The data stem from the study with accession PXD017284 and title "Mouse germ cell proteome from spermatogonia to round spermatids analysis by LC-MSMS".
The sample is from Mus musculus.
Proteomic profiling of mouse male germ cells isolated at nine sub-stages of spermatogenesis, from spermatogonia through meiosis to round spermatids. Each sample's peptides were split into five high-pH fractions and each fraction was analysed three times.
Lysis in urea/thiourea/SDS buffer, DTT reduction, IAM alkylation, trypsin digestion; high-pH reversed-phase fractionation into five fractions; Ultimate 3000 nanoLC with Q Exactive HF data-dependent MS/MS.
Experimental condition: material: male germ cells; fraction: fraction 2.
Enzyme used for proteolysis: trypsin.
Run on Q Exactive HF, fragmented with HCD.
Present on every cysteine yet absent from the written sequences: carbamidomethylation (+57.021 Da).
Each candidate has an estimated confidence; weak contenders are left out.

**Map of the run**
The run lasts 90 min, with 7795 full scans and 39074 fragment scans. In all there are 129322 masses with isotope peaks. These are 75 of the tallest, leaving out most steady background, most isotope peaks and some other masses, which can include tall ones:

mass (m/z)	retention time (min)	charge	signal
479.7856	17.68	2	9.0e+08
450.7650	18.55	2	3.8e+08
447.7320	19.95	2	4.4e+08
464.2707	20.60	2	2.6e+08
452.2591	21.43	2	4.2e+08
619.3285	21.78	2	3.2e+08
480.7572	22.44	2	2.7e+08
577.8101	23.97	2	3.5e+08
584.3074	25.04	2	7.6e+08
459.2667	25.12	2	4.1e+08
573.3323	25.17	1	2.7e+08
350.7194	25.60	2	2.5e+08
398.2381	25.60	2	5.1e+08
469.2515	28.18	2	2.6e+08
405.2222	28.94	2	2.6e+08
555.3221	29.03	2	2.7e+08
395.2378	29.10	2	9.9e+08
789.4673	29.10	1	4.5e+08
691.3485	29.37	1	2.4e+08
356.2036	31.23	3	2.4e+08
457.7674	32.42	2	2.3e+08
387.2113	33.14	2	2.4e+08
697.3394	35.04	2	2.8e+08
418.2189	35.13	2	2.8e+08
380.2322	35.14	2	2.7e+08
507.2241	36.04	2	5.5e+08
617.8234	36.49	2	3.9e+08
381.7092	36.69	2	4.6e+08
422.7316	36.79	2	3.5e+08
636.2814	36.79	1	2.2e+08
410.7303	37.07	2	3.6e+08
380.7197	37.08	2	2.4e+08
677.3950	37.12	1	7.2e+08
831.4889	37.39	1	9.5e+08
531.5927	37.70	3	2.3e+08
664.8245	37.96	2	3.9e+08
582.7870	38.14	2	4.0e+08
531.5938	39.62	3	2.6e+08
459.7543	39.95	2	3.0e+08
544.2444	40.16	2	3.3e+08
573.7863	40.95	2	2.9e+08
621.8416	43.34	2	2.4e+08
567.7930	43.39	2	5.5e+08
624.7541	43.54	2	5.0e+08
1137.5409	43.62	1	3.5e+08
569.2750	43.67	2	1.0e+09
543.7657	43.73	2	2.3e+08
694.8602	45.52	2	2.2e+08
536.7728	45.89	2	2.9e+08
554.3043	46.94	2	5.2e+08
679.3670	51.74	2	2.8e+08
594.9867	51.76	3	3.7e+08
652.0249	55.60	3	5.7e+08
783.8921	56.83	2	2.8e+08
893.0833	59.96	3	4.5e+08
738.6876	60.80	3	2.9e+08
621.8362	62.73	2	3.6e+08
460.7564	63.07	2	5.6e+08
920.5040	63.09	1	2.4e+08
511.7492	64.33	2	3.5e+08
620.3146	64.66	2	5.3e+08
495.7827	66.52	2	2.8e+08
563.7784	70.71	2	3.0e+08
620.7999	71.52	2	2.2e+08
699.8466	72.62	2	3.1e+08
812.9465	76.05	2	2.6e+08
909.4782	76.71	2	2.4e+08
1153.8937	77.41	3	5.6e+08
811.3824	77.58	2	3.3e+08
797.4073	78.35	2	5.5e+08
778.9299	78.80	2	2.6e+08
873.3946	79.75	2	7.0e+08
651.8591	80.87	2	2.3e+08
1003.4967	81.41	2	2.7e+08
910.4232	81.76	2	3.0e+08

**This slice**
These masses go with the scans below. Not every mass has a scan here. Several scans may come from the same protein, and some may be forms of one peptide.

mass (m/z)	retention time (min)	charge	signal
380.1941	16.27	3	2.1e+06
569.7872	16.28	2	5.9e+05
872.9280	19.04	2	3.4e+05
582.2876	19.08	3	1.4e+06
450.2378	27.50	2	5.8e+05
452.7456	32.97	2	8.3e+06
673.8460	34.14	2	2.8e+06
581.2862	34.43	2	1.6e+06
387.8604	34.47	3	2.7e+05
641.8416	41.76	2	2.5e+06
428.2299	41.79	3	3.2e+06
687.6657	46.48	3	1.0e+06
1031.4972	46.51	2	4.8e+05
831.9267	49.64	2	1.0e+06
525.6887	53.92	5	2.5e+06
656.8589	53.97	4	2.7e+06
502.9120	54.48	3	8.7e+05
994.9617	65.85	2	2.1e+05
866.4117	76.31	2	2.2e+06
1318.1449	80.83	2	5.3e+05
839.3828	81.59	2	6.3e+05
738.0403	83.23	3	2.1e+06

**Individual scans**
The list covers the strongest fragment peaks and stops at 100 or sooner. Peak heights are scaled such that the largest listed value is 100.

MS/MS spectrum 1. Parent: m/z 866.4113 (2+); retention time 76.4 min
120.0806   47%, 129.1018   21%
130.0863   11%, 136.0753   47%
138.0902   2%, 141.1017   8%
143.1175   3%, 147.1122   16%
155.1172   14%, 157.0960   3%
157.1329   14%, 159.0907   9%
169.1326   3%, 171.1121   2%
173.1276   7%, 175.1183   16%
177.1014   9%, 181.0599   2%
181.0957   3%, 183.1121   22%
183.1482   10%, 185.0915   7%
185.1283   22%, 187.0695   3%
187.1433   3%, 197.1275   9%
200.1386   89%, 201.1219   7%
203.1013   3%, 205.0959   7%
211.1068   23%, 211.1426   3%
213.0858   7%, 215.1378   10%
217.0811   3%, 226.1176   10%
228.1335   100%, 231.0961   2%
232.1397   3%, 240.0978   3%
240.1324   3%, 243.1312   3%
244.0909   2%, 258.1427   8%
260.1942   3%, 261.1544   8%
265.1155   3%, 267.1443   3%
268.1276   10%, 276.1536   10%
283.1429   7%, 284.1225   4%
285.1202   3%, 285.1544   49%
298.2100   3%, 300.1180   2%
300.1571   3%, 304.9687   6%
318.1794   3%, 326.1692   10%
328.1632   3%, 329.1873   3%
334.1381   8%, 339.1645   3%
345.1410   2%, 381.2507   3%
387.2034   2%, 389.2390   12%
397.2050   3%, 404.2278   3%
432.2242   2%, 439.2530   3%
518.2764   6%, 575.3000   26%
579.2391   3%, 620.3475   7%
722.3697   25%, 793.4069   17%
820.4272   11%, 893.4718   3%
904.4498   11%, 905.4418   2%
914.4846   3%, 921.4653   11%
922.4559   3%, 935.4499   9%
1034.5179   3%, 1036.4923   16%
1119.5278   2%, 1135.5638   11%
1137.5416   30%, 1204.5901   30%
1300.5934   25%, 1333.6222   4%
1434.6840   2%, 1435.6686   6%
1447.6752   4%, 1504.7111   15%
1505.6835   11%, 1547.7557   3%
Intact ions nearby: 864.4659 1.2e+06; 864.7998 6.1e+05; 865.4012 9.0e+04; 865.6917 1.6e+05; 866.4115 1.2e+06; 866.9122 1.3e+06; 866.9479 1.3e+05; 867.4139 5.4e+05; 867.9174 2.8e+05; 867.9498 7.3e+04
Fragment ions:
* 147.1122 = y1
* 276.1536 = y2
* 389.2390 = y3
* 518.2764 = y4
* 575.3000 = y5
* 722.3697 = y6
* 793.4069 = y7
* 397.2050 = y7^2
* 921.4653 = y8
* 1036.4923 = y9
* 1137.5416 = y10
* 1300.5934 = y11
* 1447.6752 = y12
* 1504.7111 = y13
* 228.1335 = b2
* 285.1544 = b3
* 432.2242 = b4
* 129.1018 = y1-H2O
* 130.0863 = y1-NH3
* 258.1427 = y2-H2O
* 904.4498 = y8-NH3
* 1119.5278 = y10-H2O
* 211.1068 = b2-NH3
* 267.1443 = b3-H2O
* 268.1276 = b3-NH3
* 200.1386 = a2
* 404.2278 = a4
* 143.1175 = internal LG-CO
* 171.1121 = internal LG
* 177.1014 = internal GF-CO
* 187.0695 = internal GE
* 205.0959 = internal GF
* 215.1378 = internal EL-CO
* 217.0811 = internal TD
* 243.1312 = internal EL
* 244.0909 = internal DQ
* 265.1155 = internal YT
* 300.1571 = internal GEL
* 318.1794 = internal LGF
* 334.1381 = internal FGE
* 345.1410 = internal TDQ
* 120.0806 = imm(F)
* 136.0753 = imm(Y)
Call: NLGFYTDQAFGELEK [99%]
From: HECT-type E3 ubiquitin transferase (Herc1, E9PZP8)

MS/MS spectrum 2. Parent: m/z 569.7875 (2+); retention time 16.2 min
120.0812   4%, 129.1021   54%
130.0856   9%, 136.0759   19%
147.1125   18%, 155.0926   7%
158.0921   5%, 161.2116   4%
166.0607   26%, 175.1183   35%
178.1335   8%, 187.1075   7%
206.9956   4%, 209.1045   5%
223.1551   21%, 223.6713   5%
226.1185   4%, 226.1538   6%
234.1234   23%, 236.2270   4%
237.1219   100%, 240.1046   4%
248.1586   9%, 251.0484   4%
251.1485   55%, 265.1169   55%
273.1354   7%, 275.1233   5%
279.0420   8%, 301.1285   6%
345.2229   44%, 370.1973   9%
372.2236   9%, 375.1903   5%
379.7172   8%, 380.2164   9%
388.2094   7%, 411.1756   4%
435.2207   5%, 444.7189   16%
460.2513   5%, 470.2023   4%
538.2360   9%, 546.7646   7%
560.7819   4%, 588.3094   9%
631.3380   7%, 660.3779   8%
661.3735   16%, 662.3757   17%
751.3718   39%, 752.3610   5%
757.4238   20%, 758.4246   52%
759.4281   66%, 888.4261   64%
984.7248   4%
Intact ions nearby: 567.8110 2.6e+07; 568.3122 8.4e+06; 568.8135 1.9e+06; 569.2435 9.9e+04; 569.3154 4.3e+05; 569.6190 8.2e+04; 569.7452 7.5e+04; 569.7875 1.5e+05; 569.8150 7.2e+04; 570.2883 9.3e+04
Fragment ions:
* 175.1183 = y1
* 345.2229 = y3
* 460.2513 = y4
* 588.3094 = y5
* 751.3718 = y6
* 888.4261 = y7
* 444.7189 = y7^2
* 251.1485 = b2
* 388.2094 = b3
* 158.0921 = y1-NH3
* 370.1973 = b3-H2O
* 223.1551 = a2
* 560.7819 = parent-H2O^2
* 136.0759 = imm(Y)
Call: LHHYQDGIR [99%]
From: HECT-type E3 ubiquitin transferase (Herc1, E9PZP8)

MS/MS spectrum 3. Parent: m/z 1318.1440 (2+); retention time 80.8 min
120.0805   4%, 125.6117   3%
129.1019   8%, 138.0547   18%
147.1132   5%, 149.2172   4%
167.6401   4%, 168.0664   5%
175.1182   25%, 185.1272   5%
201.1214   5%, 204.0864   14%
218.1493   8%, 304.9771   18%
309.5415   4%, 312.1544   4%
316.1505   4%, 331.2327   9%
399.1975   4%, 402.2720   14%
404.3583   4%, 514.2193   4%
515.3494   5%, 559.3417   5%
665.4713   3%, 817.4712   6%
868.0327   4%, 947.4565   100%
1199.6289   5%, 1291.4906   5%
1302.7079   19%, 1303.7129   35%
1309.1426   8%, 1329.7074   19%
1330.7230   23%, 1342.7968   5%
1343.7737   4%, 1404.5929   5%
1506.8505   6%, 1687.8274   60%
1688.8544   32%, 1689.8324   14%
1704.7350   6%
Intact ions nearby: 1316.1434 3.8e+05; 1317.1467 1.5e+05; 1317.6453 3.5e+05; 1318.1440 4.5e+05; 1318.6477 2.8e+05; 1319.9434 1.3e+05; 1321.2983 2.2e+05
Fragment ions:
* 147.1132 = y1
* 218.1493 = y2
* 331.2327 = y3
* 402.2720 = y4
* 515.3494 = y5
* 817.4712 = y8
* 1342.7968 = y13
* 1291.4906 = b11
* 1404.5929 = b12
* 129.1019 = y1-H2O
* 201.1214 = y2-NH3
* 312.1544 = b3-H2O
Call: ESLSSDEQDHYLDALLSSQLALAK as its M+2 isotope [90%]
From: HECT-type E3 ubiquitin transferase (Herc1, E9PZP8)

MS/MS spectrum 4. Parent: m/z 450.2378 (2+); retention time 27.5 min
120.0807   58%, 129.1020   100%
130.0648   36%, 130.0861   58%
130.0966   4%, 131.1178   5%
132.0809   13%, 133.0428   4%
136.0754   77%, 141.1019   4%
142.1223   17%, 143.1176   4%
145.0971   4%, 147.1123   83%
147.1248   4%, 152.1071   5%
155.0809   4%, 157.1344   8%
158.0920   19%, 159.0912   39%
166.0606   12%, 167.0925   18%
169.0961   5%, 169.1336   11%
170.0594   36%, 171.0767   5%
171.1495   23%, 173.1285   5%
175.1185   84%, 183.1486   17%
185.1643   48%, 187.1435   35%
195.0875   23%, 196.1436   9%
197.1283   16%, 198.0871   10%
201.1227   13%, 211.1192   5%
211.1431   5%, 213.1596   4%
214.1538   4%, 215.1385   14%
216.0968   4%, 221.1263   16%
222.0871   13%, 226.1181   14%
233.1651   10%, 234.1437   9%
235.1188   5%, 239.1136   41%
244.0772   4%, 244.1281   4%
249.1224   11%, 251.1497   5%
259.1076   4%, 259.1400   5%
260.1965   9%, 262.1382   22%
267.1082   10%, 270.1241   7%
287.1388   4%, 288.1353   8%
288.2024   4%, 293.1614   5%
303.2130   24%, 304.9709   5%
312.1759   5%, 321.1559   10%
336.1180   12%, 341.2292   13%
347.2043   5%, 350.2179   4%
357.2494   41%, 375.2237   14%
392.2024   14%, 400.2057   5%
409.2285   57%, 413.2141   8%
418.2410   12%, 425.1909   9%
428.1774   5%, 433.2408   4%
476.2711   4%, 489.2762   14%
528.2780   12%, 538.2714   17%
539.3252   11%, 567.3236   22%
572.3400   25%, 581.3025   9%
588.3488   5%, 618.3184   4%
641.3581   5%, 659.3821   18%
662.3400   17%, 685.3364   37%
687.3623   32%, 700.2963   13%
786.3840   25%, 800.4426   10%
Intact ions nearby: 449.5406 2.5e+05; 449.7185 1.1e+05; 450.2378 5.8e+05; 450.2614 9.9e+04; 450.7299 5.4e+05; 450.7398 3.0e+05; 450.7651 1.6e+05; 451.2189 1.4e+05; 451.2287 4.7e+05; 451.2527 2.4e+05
Fragment ions:
* 175.1185 = y1
* 312.1759 = y2
* 409.2285 = y3
* 538.2714 = y4
* 685.3364 = y5
* 786.3840 = y6
* 215.1385 = b2
* 158.0920 = y1-NH3
* 392.2024 = y3-NH3
* 197.1283 = b2-H2O
* 187.1435 = a2
* 120.0807 = imm(F)
Call: LTFEPHR [99%]
From: HECT-type E3 ubiquitin transferase (Herc1, E9PZP8)
Another precursor seems to contribute: VLDSGAPIK, 2+, precursor 450.26. Ions: y1 147.1123, b2 213.1596, y2 260.1965, y3 357.2494, y6 572.3400, y7 687.3623, y8 800.4426

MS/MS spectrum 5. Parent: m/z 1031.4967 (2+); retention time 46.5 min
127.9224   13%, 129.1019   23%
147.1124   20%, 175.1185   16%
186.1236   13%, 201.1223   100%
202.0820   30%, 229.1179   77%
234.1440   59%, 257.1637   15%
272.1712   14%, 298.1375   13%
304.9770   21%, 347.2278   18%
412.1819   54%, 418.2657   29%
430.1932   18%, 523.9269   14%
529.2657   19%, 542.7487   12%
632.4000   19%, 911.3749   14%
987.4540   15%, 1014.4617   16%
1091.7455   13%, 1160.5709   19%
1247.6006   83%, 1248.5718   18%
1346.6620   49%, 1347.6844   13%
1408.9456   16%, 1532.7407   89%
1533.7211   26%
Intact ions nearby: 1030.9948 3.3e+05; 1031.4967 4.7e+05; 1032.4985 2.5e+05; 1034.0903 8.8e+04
Fragment ions:
* 147.1124 = y1
* 234.1440 = y2
* 347.2278 = y3
* 418.2657 = y4
* 632.4000 = y6
* 1160.5709 = y11
* 1247.6006 = y12
* 1346.6620 = y13
* 1532.7407 = y15
* 229.1179 = b2
* 430.1932 = b4
* 529.2657 = b5
* 129.1019 = y1-H2O
* 298.1375 = b3-H2O
* 412.1819 = b4-H2O
* 201.1223 = a2
* 202.0820 = internal SN
Call: DISNVGEVSCGSSHTIALSK as its M+1 isotope [99%]
From: HECT-type E3 ubiquitin transferase (Herc1, E9PZP8)

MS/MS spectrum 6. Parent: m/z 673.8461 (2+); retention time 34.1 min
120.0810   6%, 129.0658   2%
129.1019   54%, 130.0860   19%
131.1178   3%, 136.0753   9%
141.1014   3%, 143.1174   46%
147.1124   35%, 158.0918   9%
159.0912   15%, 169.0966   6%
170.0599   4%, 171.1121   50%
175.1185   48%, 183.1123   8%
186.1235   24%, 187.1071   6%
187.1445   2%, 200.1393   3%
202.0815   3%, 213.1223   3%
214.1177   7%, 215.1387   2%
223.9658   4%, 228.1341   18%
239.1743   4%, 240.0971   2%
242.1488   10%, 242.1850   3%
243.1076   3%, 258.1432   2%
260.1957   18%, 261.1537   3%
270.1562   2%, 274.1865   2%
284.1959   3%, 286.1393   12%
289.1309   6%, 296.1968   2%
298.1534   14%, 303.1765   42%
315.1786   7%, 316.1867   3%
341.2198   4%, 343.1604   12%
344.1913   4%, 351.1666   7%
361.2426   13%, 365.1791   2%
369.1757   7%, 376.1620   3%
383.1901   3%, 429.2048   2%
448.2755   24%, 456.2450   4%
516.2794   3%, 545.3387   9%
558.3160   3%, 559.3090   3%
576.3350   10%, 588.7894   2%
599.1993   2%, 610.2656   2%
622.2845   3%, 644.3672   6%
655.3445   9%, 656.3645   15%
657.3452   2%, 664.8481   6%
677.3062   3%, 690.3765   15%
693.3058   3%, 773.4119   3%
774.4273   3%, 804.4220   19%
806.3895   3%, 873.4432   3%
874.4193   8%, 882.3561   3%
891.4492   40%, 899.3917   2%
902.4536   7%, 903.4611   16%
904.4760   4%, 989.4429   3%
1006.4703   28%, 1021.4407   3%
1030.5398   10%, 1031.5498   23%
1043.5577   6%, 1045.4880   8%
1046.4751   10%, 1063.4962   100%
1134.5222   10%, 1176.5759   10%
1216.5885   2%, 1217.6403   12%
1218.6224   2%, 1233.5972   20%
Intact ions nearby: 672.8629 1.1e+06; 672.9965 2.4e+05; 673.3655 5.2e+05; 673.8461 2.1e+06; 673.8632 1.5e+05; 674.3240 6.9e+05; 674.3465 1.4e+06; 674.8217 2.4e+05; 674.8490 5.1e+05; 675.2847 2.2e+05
Fragment ions:
* 147.1124 = y1
* 260.1957 = y2
* 361.2426 = y3
* 448.2755 = y4
* 576.3350 = y5
* 690.3765 = y6
* 804.4220 = y7
* 891.4492 = y8
* 1006.4703 = y9
* 1063.4962 = y10
* 1176.5759 = y11
* 588.7894 = y11^2
* 1233.5972 = y12
* 171.1121 = b2
* 284.1959 = b3
* 341.2198 = b4
* 456.2450 = b5
* 129.1019 = y1-H2O
* 130.0860 = y1-NH3
* 242.1850 = y2-H2O
* 558.3160 = y5-H2O
* 559.3090 = y5-NH3
* 873.4432 = y8-H2O
* 874.4193 = y8-NH3
* 989.4429 = y9-NH3
* 1045.4880 = y10-H2O
* 1046.4751 = y10-NH3
* 1216.5885 = y12-NH3
* 143.1174 = a2
* 664.8481 = parent-H2O^2
* 187.1445 = internal TL-CO
* 202.0815 = internal SN
* 215.1387 = internal TL
* 228.1341 = internal GLG
* 243.1076 = internal NQ
* 286.1393 = internal LGD
* 343.1604 = internal GLGD
Call: LGLGDSNNQSTLK [99%]
From: HECT-type E3 ubiquitin transferase (Herc1, E9PZP8)

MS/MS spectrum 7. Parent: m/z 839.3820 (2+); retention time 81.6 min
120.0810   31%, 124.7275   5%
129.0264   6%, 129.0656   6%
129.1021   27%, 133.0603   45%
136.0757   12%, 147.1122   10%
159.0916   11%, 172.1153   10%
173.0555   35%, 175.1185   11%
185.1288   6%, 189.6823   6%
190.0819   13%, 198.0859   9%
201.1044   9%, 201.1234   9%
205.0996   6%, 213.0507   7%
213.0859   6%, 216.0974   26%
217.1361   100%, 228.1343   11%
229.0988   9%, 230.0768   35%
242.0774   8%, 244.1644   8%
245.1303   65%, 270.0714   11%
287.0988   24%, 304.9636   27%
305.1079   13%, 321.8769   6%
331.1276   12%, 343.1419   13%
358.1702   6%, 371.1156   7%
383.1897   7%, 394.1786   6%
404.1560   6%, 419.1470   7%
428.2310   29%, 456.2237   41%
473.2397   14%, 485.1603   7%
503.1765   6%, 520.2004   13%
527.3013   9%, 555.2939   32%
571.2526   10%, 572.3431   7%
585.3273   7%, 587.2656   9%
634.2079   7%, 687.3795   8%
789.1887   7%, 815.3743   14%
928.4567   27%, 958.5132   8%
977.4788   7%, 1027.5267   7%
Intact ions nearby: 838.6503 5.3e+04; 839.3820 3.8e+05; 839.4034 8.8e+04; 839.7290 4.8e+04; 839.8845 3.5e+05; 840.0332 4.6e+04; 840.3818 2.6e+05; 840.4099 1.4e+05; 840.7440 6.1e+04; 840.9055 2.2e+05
Fragment ions:
* 133.0603 = y1
* 190.0819 = y2
* 305.1079 = y3
* 419.1470 = y4
* 520.2004 = y5
* 245.1303 = b2
* 473.2397 = b4
* 815.3743 = b8
* 928.4567 = b9
* 1027.5267 = b10
* 173.0555 = y2-NH3
* 287.0988 = y3-H2O
* 503.1765 = y5-NH3
* 634.2079 = y6-NH3
* 217.1361 = a2
* 198.0859 = internal TN-H2O
* 201.1044 = internal PM-CO
* 213.0859 = internal DP
* 216.0974 = internal TN
* 228.1343 = internal GGI
* 229.0988 = internal PM
* 230.0768 = internal ND
* 343.1419 = internal PMGG
* 456.2237 = internal PMGGI
* 555.2939 = internal PMGGIV
Call: MLLDPMGGIVMTNDGN [99%]
From: T-complex protein 1 subunit gamma (Cct3, P80318)

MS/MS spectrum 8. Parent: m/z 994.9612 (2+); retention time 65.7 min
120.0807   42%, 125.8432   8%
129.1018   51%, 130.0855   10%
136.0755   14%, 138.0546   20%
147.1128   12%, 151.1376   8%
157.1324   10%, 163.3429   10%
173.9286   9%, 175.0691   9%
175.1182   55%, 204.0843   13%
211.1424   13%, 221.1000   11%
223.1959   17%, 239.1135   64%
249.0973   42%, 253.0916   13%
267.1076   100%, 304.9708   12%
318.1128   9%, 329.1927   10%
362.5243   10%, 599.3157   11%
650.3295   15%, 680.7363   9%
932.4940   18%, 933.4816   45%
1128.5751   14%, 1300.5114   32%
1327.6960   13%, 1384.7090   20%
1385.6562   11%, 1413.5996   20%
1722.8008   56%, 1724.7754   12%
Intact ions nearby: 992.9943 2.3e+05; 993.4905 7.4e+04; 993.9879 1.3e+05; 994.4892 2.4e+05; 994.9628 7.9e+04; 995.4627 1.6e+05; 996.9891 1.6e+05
Fragment ions: no assignments
Call: unidentified

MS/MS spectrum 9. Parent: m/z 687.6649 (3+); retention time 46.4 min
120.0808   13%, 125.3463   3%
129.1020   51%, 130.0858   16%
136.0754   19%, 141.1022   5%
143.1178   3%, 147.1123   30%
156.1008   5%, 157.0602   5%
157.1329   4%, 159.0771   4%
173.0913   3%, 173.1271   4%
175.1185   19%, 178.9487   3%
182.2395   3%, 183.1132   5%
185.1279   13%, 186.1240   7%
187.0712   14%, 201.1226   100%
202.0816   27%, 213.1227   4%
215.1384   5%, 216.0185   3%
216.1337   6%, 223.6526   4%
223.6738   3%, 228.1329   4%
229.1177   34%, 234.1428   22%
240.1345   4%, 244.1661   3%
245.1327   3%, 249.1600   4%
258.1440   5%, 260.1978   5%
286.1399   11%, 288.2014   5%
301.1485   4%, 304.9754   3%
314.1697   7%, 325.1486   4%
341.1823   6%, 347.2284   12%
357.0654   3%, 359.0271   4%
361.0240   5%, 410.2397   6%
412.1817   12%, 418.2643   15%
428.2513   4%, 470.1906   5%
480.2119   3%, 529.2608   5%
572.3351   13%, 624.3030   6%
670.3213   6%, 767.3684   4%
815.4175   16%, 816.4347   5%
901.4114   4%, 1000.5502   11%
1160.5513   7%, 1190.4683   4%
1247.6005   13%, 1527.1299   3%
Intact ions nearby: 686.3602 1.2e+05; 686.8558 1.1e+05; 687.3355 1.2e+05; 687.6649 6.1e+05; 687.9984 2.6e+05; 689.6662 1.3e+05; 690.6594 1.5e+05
Fragment ions:
* 147.1123 = y1
* 234.1428 = y2
* 347.2284 = y3
* 418.2643 = y4
* 1000.5502 = y10
* 1247.6005 = y12
* 624.3030 = y12^2
* 229.1177 = b2
* 529.2608 = b5
* 901.4114 = b9
* 129.1020 = y1-H2O
* 130.0858 = y1-NH3
* 216.1337 = y2-H2O
* 412.1817 = b4-H2O
* 201.1226 = a2
* 157.1329 = internal IA-CO
* 159.0771 = internal GE-CO
* 185.1279 = internal IA
* 187.0712 = internal GE
* 202.0816 = internal SN
* 215.1384 = internal TI
* 286.1399 = internal VGE
* 301.1485 = internal SNV
Call: DISNVGEVSCGSSHTIALSK [90%]
From: HECT-type E3 ubiquitin transferase (Herc1, E9PZP8)

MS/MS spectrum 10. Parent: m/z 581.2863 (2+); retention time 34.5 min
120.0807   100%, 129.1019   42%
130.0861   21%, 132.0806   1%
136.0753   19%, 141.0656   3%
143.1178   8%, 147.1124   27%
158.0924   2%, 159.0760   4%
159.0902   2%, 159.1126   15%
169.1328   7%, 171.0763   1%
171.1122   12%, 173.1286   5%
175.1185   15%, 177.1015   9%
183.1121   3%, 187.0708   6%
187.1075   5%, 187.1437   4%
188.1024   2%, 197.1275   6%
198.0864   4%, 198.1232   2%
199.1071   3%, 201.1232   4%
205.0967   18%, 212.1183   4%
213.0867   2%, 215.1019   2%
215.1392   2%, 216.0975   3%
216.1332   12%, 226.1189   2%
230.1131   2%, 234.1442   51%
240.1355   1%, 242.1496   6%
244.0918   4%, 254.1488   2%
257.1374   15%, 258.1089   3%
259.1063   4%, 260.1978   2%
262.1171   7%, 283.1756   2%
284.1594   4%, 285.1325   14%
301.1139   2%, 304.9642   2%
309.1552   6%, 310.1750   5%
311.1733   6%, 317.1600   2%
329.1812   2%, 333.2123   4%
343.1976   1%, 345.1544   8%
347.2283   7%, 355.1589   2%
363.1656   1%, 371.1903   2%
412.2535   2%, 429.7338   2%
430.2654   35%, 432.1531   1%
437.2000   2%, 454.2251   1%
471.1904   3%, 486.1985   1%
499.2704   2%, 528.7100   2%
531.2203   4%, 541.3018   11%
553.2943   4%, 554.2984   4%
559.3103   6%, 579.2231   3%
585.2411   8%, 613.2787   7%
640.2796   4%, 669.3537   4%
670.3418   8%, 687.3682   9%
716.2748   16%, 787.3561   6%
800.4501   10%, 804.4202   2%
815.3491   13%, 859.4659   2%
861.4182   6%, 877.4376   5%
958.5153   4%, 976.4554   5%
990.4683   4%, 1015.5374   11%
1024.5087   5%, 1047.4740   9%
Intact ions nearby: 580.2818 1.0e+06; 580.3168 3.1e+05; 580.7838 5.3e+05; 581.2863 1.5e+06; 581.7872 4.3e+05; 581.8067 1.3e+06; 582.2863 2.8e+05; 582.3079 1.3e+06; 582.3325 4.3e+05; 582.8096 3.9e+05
Fragment ions:
* 147.1124 = y1
* 234.1442 = y2
* 347.2283 = y3
* 877.4376 = y8
* 1024.5087 = y9
* 285.1325 = b2
* 471.1904 = b4
* 585.2411 = b5
* 716.2748 = b6
* 815.3491 = b7
* 129.1019 = y1-H2O
* 130.0861 = y1-NH3
* 216.1332 = y2-H2O
* 257.1374 = a2
* 787.3561 = a7
* 301.1139 = internal GEN
* 432.1531 = internal GENM
* 120.0807 = imm(F)
Call: HFGENMVISK [99%]
From: Myb-binding protein 1A (Mybbp1a, Q7TPV4)

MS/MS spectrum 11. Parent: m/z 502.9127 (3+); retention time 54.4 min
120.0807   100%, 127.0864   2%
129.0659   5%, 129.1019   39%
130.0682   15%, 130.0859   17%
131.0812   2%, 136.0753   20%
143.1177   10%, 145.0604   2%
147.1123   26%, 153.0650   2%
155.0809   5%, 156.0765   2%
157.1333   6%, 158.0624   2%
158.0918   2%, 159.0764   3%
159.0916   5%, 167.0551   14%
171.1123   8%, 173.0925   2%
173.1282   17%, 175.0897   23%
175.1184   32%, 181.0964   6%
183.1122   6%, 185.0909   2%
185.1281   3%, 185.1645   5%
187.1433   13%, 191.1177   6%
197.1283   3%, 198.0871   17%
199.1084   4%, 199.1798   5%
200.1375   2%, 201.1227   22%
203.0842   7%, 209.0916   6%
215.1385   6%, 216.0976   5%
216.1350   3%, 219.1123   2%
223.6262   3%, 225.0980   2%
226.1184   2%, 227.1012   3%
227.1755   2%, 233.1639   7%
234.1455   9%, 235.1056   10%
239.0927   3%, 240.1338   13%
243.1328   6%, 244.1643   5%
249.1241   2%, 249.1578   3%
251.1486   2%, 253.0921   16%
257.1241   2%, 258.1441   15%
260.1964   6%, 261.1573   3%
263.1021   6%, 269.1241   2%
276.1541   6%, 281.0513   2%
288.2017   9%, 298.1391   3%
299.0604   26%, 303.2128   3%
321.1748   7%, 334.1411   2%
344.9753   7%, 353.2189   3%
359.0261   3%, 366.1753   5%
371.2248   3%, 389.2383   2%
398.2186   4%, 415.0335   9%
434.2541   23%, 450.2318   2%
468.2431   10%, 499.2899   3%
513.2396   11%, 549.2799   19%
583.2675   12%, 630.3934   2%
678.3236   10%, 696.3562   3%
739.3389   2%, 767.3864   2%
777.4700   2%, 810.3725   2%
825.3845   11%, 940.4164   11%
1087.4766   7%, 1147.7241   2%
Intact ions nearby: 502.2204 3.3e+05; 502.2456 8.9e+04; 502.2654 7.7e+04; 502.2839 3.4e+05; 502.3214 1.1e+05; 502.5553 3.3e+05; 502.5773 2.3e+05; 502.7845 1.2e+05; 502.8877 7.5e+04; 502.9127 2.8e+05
Fragment ions:
* 147.1123 = y1
* 234.1455 = y2
* 321.1748 = y3
* 468.2431 = y4
* 583.2675 = y5
* 696.3562 = y6
* 767.3864 = y7
* 261.1573 = b2
* 398.2186 = b3
* 513.2396 = b4
* 257.1241 = b4^2
* 739.3389 = b6
* 810.3725 = b7
* 129.1019 = y1-H2O
* 130.0859 = y1-NH3
* 216.1350 = y2-H2O
* 450.2318 = y4-H2O
* 233.1639 = a2
* 298.1391 = internal PEA
* 366.1753 = internal LHD
* 120.0807 = imm(F)
Call: FLHDPEALDFSSK as its M+1 isotope [99%]
From: Protein FAM13B (Fam13b, Q8K2H3)

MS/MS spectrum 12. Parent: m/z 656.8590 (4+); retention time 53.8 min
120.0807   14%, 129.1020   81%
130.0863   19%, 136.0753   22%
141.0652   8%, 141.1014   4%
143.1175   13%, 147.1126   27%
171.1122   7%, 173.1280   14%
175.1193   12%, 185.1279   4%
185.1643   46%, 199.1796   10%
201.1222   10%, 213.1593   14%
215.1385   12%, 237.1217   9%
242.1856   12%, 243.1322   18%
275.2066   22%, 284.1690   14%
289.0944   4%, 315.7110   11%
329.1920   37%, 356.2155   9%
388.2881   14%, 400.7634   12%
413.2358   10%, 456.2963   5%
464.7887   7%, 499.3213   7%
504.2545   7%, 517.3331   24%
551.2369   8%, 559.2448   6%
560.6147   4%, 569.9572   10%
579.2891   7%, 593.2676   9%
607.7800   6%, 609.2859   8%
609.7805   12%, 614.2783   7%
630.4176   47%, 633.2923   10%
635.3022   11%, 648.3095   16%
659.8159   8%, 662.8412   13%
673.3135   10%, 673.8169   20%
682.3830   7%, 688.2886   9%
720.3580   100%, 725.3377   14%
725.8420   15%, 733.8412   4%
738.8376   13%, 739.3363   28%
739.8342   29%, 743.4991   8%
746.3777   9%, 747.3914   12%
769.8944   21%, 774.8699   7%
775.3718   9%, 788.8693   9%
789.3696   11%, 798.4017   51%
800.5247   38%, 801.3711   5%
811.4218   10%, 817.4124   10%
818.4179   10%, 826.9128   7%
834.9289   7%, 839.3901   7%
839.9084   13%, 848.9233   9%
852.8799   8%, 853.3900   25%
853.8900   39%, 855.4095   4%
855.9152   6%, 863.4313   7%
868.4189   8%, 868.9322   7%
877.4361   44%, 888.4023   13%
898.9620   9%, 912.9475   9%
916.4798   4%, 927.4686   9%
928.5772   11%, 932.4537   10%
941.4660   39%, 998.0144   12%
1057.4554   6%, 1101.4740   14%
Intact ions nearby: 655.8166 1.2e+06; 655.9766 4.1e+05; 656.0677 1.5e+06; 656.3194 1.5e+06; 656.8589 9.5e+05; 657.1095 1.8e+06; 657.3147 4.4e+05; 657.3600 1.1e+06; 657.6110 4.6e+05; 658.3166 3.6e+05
Fragment ions:
* 147.1126 = y1
* 275.2066 = y2
* 388.2881 = y3
* 517.3331 = y4
* 630.4176 = y5
* 315.7110 = y5^2
* 743.4991 = y6
* 800.5247 = y7
* 400.7634 = y7^2
* 928.5772 = y9
* 464.7887 = y9^2
* 213.1593 = b2
* 456.2963 = b4
* 682.3830 = b6
* 811.4218 = b7
* 662.8412 = b11^2
* 720.3580 = b12^2
* 769.8944 = b13^2
* 798.4017 = b14^2
* 848.9233 = b15^2
* 877.4361 = b16^2
* 912.9475 = b17^2
* 941.4660 = b18^2
* 998.0144 = b19^2
* 746.3777 = b21^3
* 129.1020 = y1-H2O
* 130.0863 = y1-NH3
* 499.3213 = y4-H2O
* 839.9084 = b15-H2O^2
* 868.4189 = b16-H2O^2
* 868.9322 = b16-NH3^2
* 932.4537 = b18-H2O^2
* 185.1643 = a2
* 143.1175 = internal GL-CO
* 171.1122 = internal GL
* 215.1385 = internal EL-CO
* 242.1856 = internal IK
* 243.1322 = internal EL
* 356.2155 = internal LLE
* 413.2358 = internal GLLE
Call: IVSRPEELREDDVGTGAGLLEIKK [99%]
From: T-complex protein 1 subunit gamma (Cct3, P80318)

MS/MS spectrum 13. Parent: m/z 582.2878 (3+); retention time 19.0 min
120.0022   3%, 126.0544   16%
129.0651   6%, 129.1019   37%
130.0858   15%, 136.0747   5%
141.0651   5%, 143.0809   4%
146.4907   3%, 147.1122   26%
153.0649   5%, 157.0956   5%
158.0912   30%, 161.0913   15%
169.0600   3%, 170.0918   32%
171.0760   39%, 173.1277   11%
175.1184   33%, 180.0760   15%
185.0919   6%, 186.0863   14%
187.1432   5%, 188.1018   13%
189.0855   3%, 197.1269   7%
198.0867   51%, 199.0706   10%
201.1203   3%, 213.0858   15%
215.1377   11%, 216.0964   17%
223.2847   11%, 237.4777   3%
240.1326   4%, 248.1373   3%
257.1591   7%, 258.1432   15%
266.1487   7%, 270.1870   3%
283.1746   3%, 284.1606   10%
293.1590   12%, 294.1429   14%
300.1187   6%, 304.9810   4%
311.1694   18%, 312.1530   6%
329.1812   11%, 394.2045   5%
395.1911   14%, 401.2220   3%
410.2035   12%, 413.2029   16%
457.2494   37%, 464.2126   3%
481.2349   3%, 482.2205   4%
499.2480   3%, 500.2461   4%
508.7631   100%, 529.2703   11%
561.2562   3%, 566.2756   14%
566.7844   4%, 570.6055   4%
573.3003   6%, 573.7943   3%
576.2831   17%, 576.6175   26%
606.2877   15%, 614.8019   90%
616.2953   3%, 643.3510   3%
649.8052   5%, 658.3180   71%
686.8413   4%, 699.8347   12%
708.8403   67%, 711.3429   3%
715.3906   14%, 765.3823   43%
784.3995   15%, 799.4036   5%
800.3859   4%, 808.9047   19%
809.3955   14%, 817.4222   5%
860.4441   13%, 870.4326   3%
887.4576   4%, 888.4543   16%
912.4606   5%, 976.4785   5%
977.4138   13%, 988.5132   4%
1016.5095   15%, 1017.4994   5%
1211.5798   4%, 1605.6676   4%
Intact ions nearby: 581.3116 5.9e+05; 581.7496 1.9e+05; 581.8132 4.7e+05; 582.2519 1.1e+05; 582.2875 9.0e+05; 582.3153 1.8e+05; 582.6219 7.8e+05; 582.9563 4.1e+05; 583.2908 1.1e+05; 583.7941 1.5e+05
Fragment ions:
* 175.1184 = y1
* 457.2494 = y4
* 401.2220 = y7^2
* 1016.5095 = y9
* 508.7631 = y9^2
* 566.2756 = y10^2
* 614.8019 = y11^2
* 658.3180 = y12^2
* 708.8403 = y13^2
* 765.3823 = y14^2
* 808.9047 = y15^2
* 216.0964 = b2
* 329.1812 = b3
* 158.0912 = y1-NH3
* 784.3995 = y7-NH3
* 912.4606 = y8-NH3
* 500.2461 = y9-NH3^2
* 1211.5798 = y11-NH3
* 606.2877 = y11-NH3^2
* 649.8052 = y12-NH3^2
* 699.8347 = y13-H2O^2
* 800.3859 = y15-NH3^2
* 198.0867 = b2-H2O
* 199.0706 = b2-NH3
* 311.1694 = b3-H2O
* 312.1530 = b3-NH3
* 413.2029 = b4-NH3
* 499.2480 = b5-H2O
* 188.1018 = a2
* 576.2831 = parent-H2O^3
* 576.6175 = parent-NH3^3
* 157.0956 = internal SP-CO
* 161.0913 = internal TS-CO
* 171.0760 = internal TS-H2O
* 173.1277 = internal SL-CO
* 185.0919 = internal SP
* 186.0863 = internal AN
* 187.1432 = internal LT-CO
* 189.0855 = internal TS
* 197.1269 = internal LT-H2O
* 201.1203 = internal SL
* 213.0858 = internal PD
* 215.1377 = internal LT
* 300.1187 = internal SPD
Call: QSLTSPDSQSTRPANR [99%]
From: HECT-type E3 ubiquitin transferase (Herc1, E9PZP8)

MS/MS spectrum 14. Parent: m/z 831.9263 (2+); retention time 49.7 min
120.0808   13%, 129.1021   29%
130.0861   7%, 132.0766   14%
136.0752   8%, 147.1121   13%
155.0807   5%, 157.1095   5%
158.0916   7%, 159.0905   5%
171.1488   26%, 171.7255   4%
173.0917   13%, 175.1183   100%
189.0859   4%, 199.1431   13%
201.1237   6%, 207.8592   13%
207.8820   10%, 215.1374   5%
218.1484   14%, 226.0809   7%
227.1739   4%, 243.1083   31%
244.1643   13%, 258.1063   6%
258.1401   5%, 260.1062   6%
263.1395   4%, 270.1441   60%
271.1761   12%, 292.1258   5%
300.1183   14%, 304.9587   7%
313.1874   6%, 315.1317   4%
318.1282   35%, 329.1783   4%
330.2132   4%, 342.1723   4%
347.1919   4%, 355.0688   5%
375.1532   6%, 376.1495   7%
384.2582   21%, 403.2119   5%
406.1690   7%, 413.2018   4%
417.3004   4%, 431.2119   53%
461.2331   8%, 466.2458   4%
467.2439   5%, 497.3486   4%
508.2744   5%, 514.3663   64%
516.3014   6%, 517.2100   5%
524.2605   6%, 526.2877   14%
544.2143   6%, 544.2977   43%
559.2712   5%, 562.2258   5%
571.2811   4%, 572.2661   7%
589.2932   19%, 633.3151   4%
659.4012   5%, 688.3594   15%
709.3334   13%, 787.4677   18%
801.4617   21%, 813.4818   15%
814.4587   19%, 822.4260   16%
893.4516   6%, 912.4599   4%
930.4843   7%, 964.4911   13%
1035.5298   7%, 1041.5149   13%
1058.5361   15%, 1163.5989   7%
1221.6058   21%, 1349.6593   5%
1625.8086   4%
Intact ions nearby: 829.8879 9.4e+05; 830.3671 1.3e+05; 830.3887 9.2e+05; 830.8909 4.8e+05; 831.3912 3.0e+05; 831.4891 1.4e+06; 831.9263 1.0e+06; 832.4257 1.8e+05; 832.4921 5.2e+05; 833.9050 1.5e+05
Fragment ions:
* 175.1183 = y1
* 524.2605 = y4
* 709.3334 = y6
* 822.4260 = y7
* 893.4516 = y8
* 964.4911 = y9
* 1035.5298 = y10
* 1163.5989 = y11
* 1349.6593 = y13
* 201.1237 = b2
* 157.1095 = y1-H2O
* 158.0916 = y1-NH3
Call: VTLGEQAAALANPHDR [98%]
From: HECT-type E3 ubiquitin transferase (Herc1, E9PZP8)
Another precursor seems to contribute: VVNQYQELVQNEAK, 2+, precursor 831.43. Ions: y1 147.1121, b2 199.1431, y2 218.1484, b3 313.1874, y3 347.1919, y4 461.2331, y5 589.2932, y6 688.3594, y8 930.4843, y10 1221.6058

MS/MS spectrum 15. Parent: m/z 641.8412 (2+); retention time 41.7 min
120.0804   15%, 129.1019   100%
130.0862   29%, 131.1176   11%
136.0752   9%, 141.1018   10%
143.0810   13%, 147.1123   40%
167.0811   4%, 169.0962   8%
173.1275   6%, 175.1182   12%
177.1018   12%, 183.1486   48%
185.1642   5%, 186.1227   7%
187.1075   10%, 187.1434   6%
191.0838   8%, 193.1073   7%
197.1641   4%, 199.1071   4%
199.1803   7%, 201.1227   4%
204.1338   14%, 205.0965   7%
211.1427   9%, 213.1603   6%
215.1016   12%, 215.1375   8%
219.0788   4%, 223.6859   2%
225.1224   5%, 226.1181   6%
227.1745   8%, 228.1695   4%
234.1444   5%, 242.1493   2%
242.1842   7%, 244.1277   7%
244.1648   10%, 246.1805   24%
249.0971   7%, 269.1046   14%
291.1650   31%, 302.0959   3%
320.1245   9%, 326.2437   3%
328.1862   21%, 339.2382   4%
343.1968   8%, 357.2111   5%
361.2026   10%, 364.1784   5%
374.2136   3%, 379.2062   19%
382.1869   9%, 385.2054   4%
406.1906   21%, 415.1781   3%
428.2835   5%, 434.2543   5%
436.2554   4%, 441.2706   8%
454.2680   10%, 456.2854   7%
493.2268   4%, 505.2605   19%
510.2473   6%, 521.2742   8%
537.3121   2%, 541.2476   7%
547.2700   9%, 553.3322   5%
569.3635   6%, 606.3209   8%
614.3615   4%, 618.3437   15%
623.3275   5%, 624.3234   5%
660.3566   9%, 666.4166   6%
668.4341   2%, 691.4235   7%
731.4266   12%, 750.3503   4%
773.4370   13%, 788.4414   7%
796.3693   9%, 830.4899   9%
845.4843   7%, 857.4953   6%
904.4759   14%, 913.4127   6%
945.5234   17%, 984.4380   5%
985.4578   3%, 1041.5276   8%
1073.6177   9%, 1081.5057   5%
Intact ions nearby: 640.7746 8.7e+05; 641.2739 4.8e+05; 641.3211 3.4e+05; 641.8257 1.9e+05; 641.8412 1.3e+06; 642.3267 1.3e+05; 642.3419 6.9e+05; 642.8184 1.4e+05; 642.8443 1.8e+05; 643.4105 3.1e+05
Fragment ions:
* 147.1123 = y1
* 246.1805 = y2
* 361.2026 = y3
* 547.2700 = y5
* 660.3566 = y6
* 773.4370 = y7
* 904.4759 = y8
* 1041.5276 = y9
* 521.2742 = y9^2
* 242.1493 = b2
* 379.2062 = b3
* 510.2473 = b4
* 623.3275 = b5
* 129.1019 = y1-H2O
* 130.0862 = y1-NH3
* 228.1695 = y2-H2O
* 343.1968 = y3-H2O
* 225.1224 = b2-NH3
* 302.0959 = internal ADD
* 382.1869 = internal HMI
* 415.1781 = internal LADD
Call: LQHMILADDVK [99%]
From: N-acylneuraminate-9-phosphatase (Nanp, Q9CPT3)

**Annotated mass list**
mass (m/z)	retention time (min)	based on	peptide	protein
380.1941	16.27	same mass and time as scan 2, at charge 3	LHHYQDGIR	Herc1
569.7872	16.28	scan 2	LHHYQDGIR	Herc1
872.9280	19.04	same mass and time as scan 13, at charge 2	QSLTSPDSQSTRPANR	Herc1
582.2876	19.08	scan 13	QSLTSPDSQSTRPANR	Herc1
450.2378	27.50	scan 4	LTFEPHR	Herc1
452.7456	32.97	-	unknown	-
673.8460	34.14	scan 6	LGLGDSNNQSTLK	Herc1
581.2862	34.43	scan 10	HFGENMVISK	Mybbp1a
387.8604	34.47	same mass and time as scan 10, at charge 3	HFGENMVISK	Mybbp1a
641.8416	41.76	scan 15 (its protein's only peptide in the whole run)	LQHMILADDVK	Nanp (rests on one peptide)
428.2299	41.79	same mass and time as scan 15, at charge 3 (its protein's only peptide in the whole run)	LQHMILADDVK	Nanp (rests on one peptide)
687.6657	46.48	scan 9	DISNVGEVSCGSSHTIALSK	Herc1
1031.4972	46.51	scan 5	DISNVGEVSCGSSHTIALSK as its M+1 isotope	Herc1
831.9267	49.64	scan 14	VTLGEQAAALANPHDR	Herc1
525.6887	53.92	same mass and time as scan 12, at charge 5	IVSRPEELREDDVGTGAGLLEIKK	Cct3
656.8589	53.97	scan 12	IVSRPEELREDDVGTGAGLLEIKK	Cct3
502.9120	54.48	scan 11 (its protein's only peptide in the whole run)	FLHDPEALDFSSK as its M+1 isotope	Fam13b (rests on one peptide)
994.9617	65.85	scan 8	unknown	-
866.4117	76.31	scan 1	NLGFYTDQAFGELEK	Herc1
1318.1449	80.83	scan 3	ESLSSDEQDHYLDALLSSQLALAK as its M+2 isotope	Herc1
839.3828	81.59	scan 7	MLLDPMGGIVMTNDGN	Cct3
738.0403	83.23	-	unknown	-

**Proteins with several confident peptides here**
- Scans 1, 2, 3, 4, 5, 6, 9, 13 and 14: 8 peptides of HECT-type E3 ubiquitin transferase (Herc1, E9PZP8). These scans cover residues 68-91, 435-447, 449-455, 559-578, 951-965, 1703-1711, 2717-2732 and 3153-3168 of its 4859 residues.
- Scans 7 and 12: 2 peptides of T-complex protein 1 subunit gamma (Cct3, P80318). These scans cover residues 49-64 and 331-354 of its 545 residues.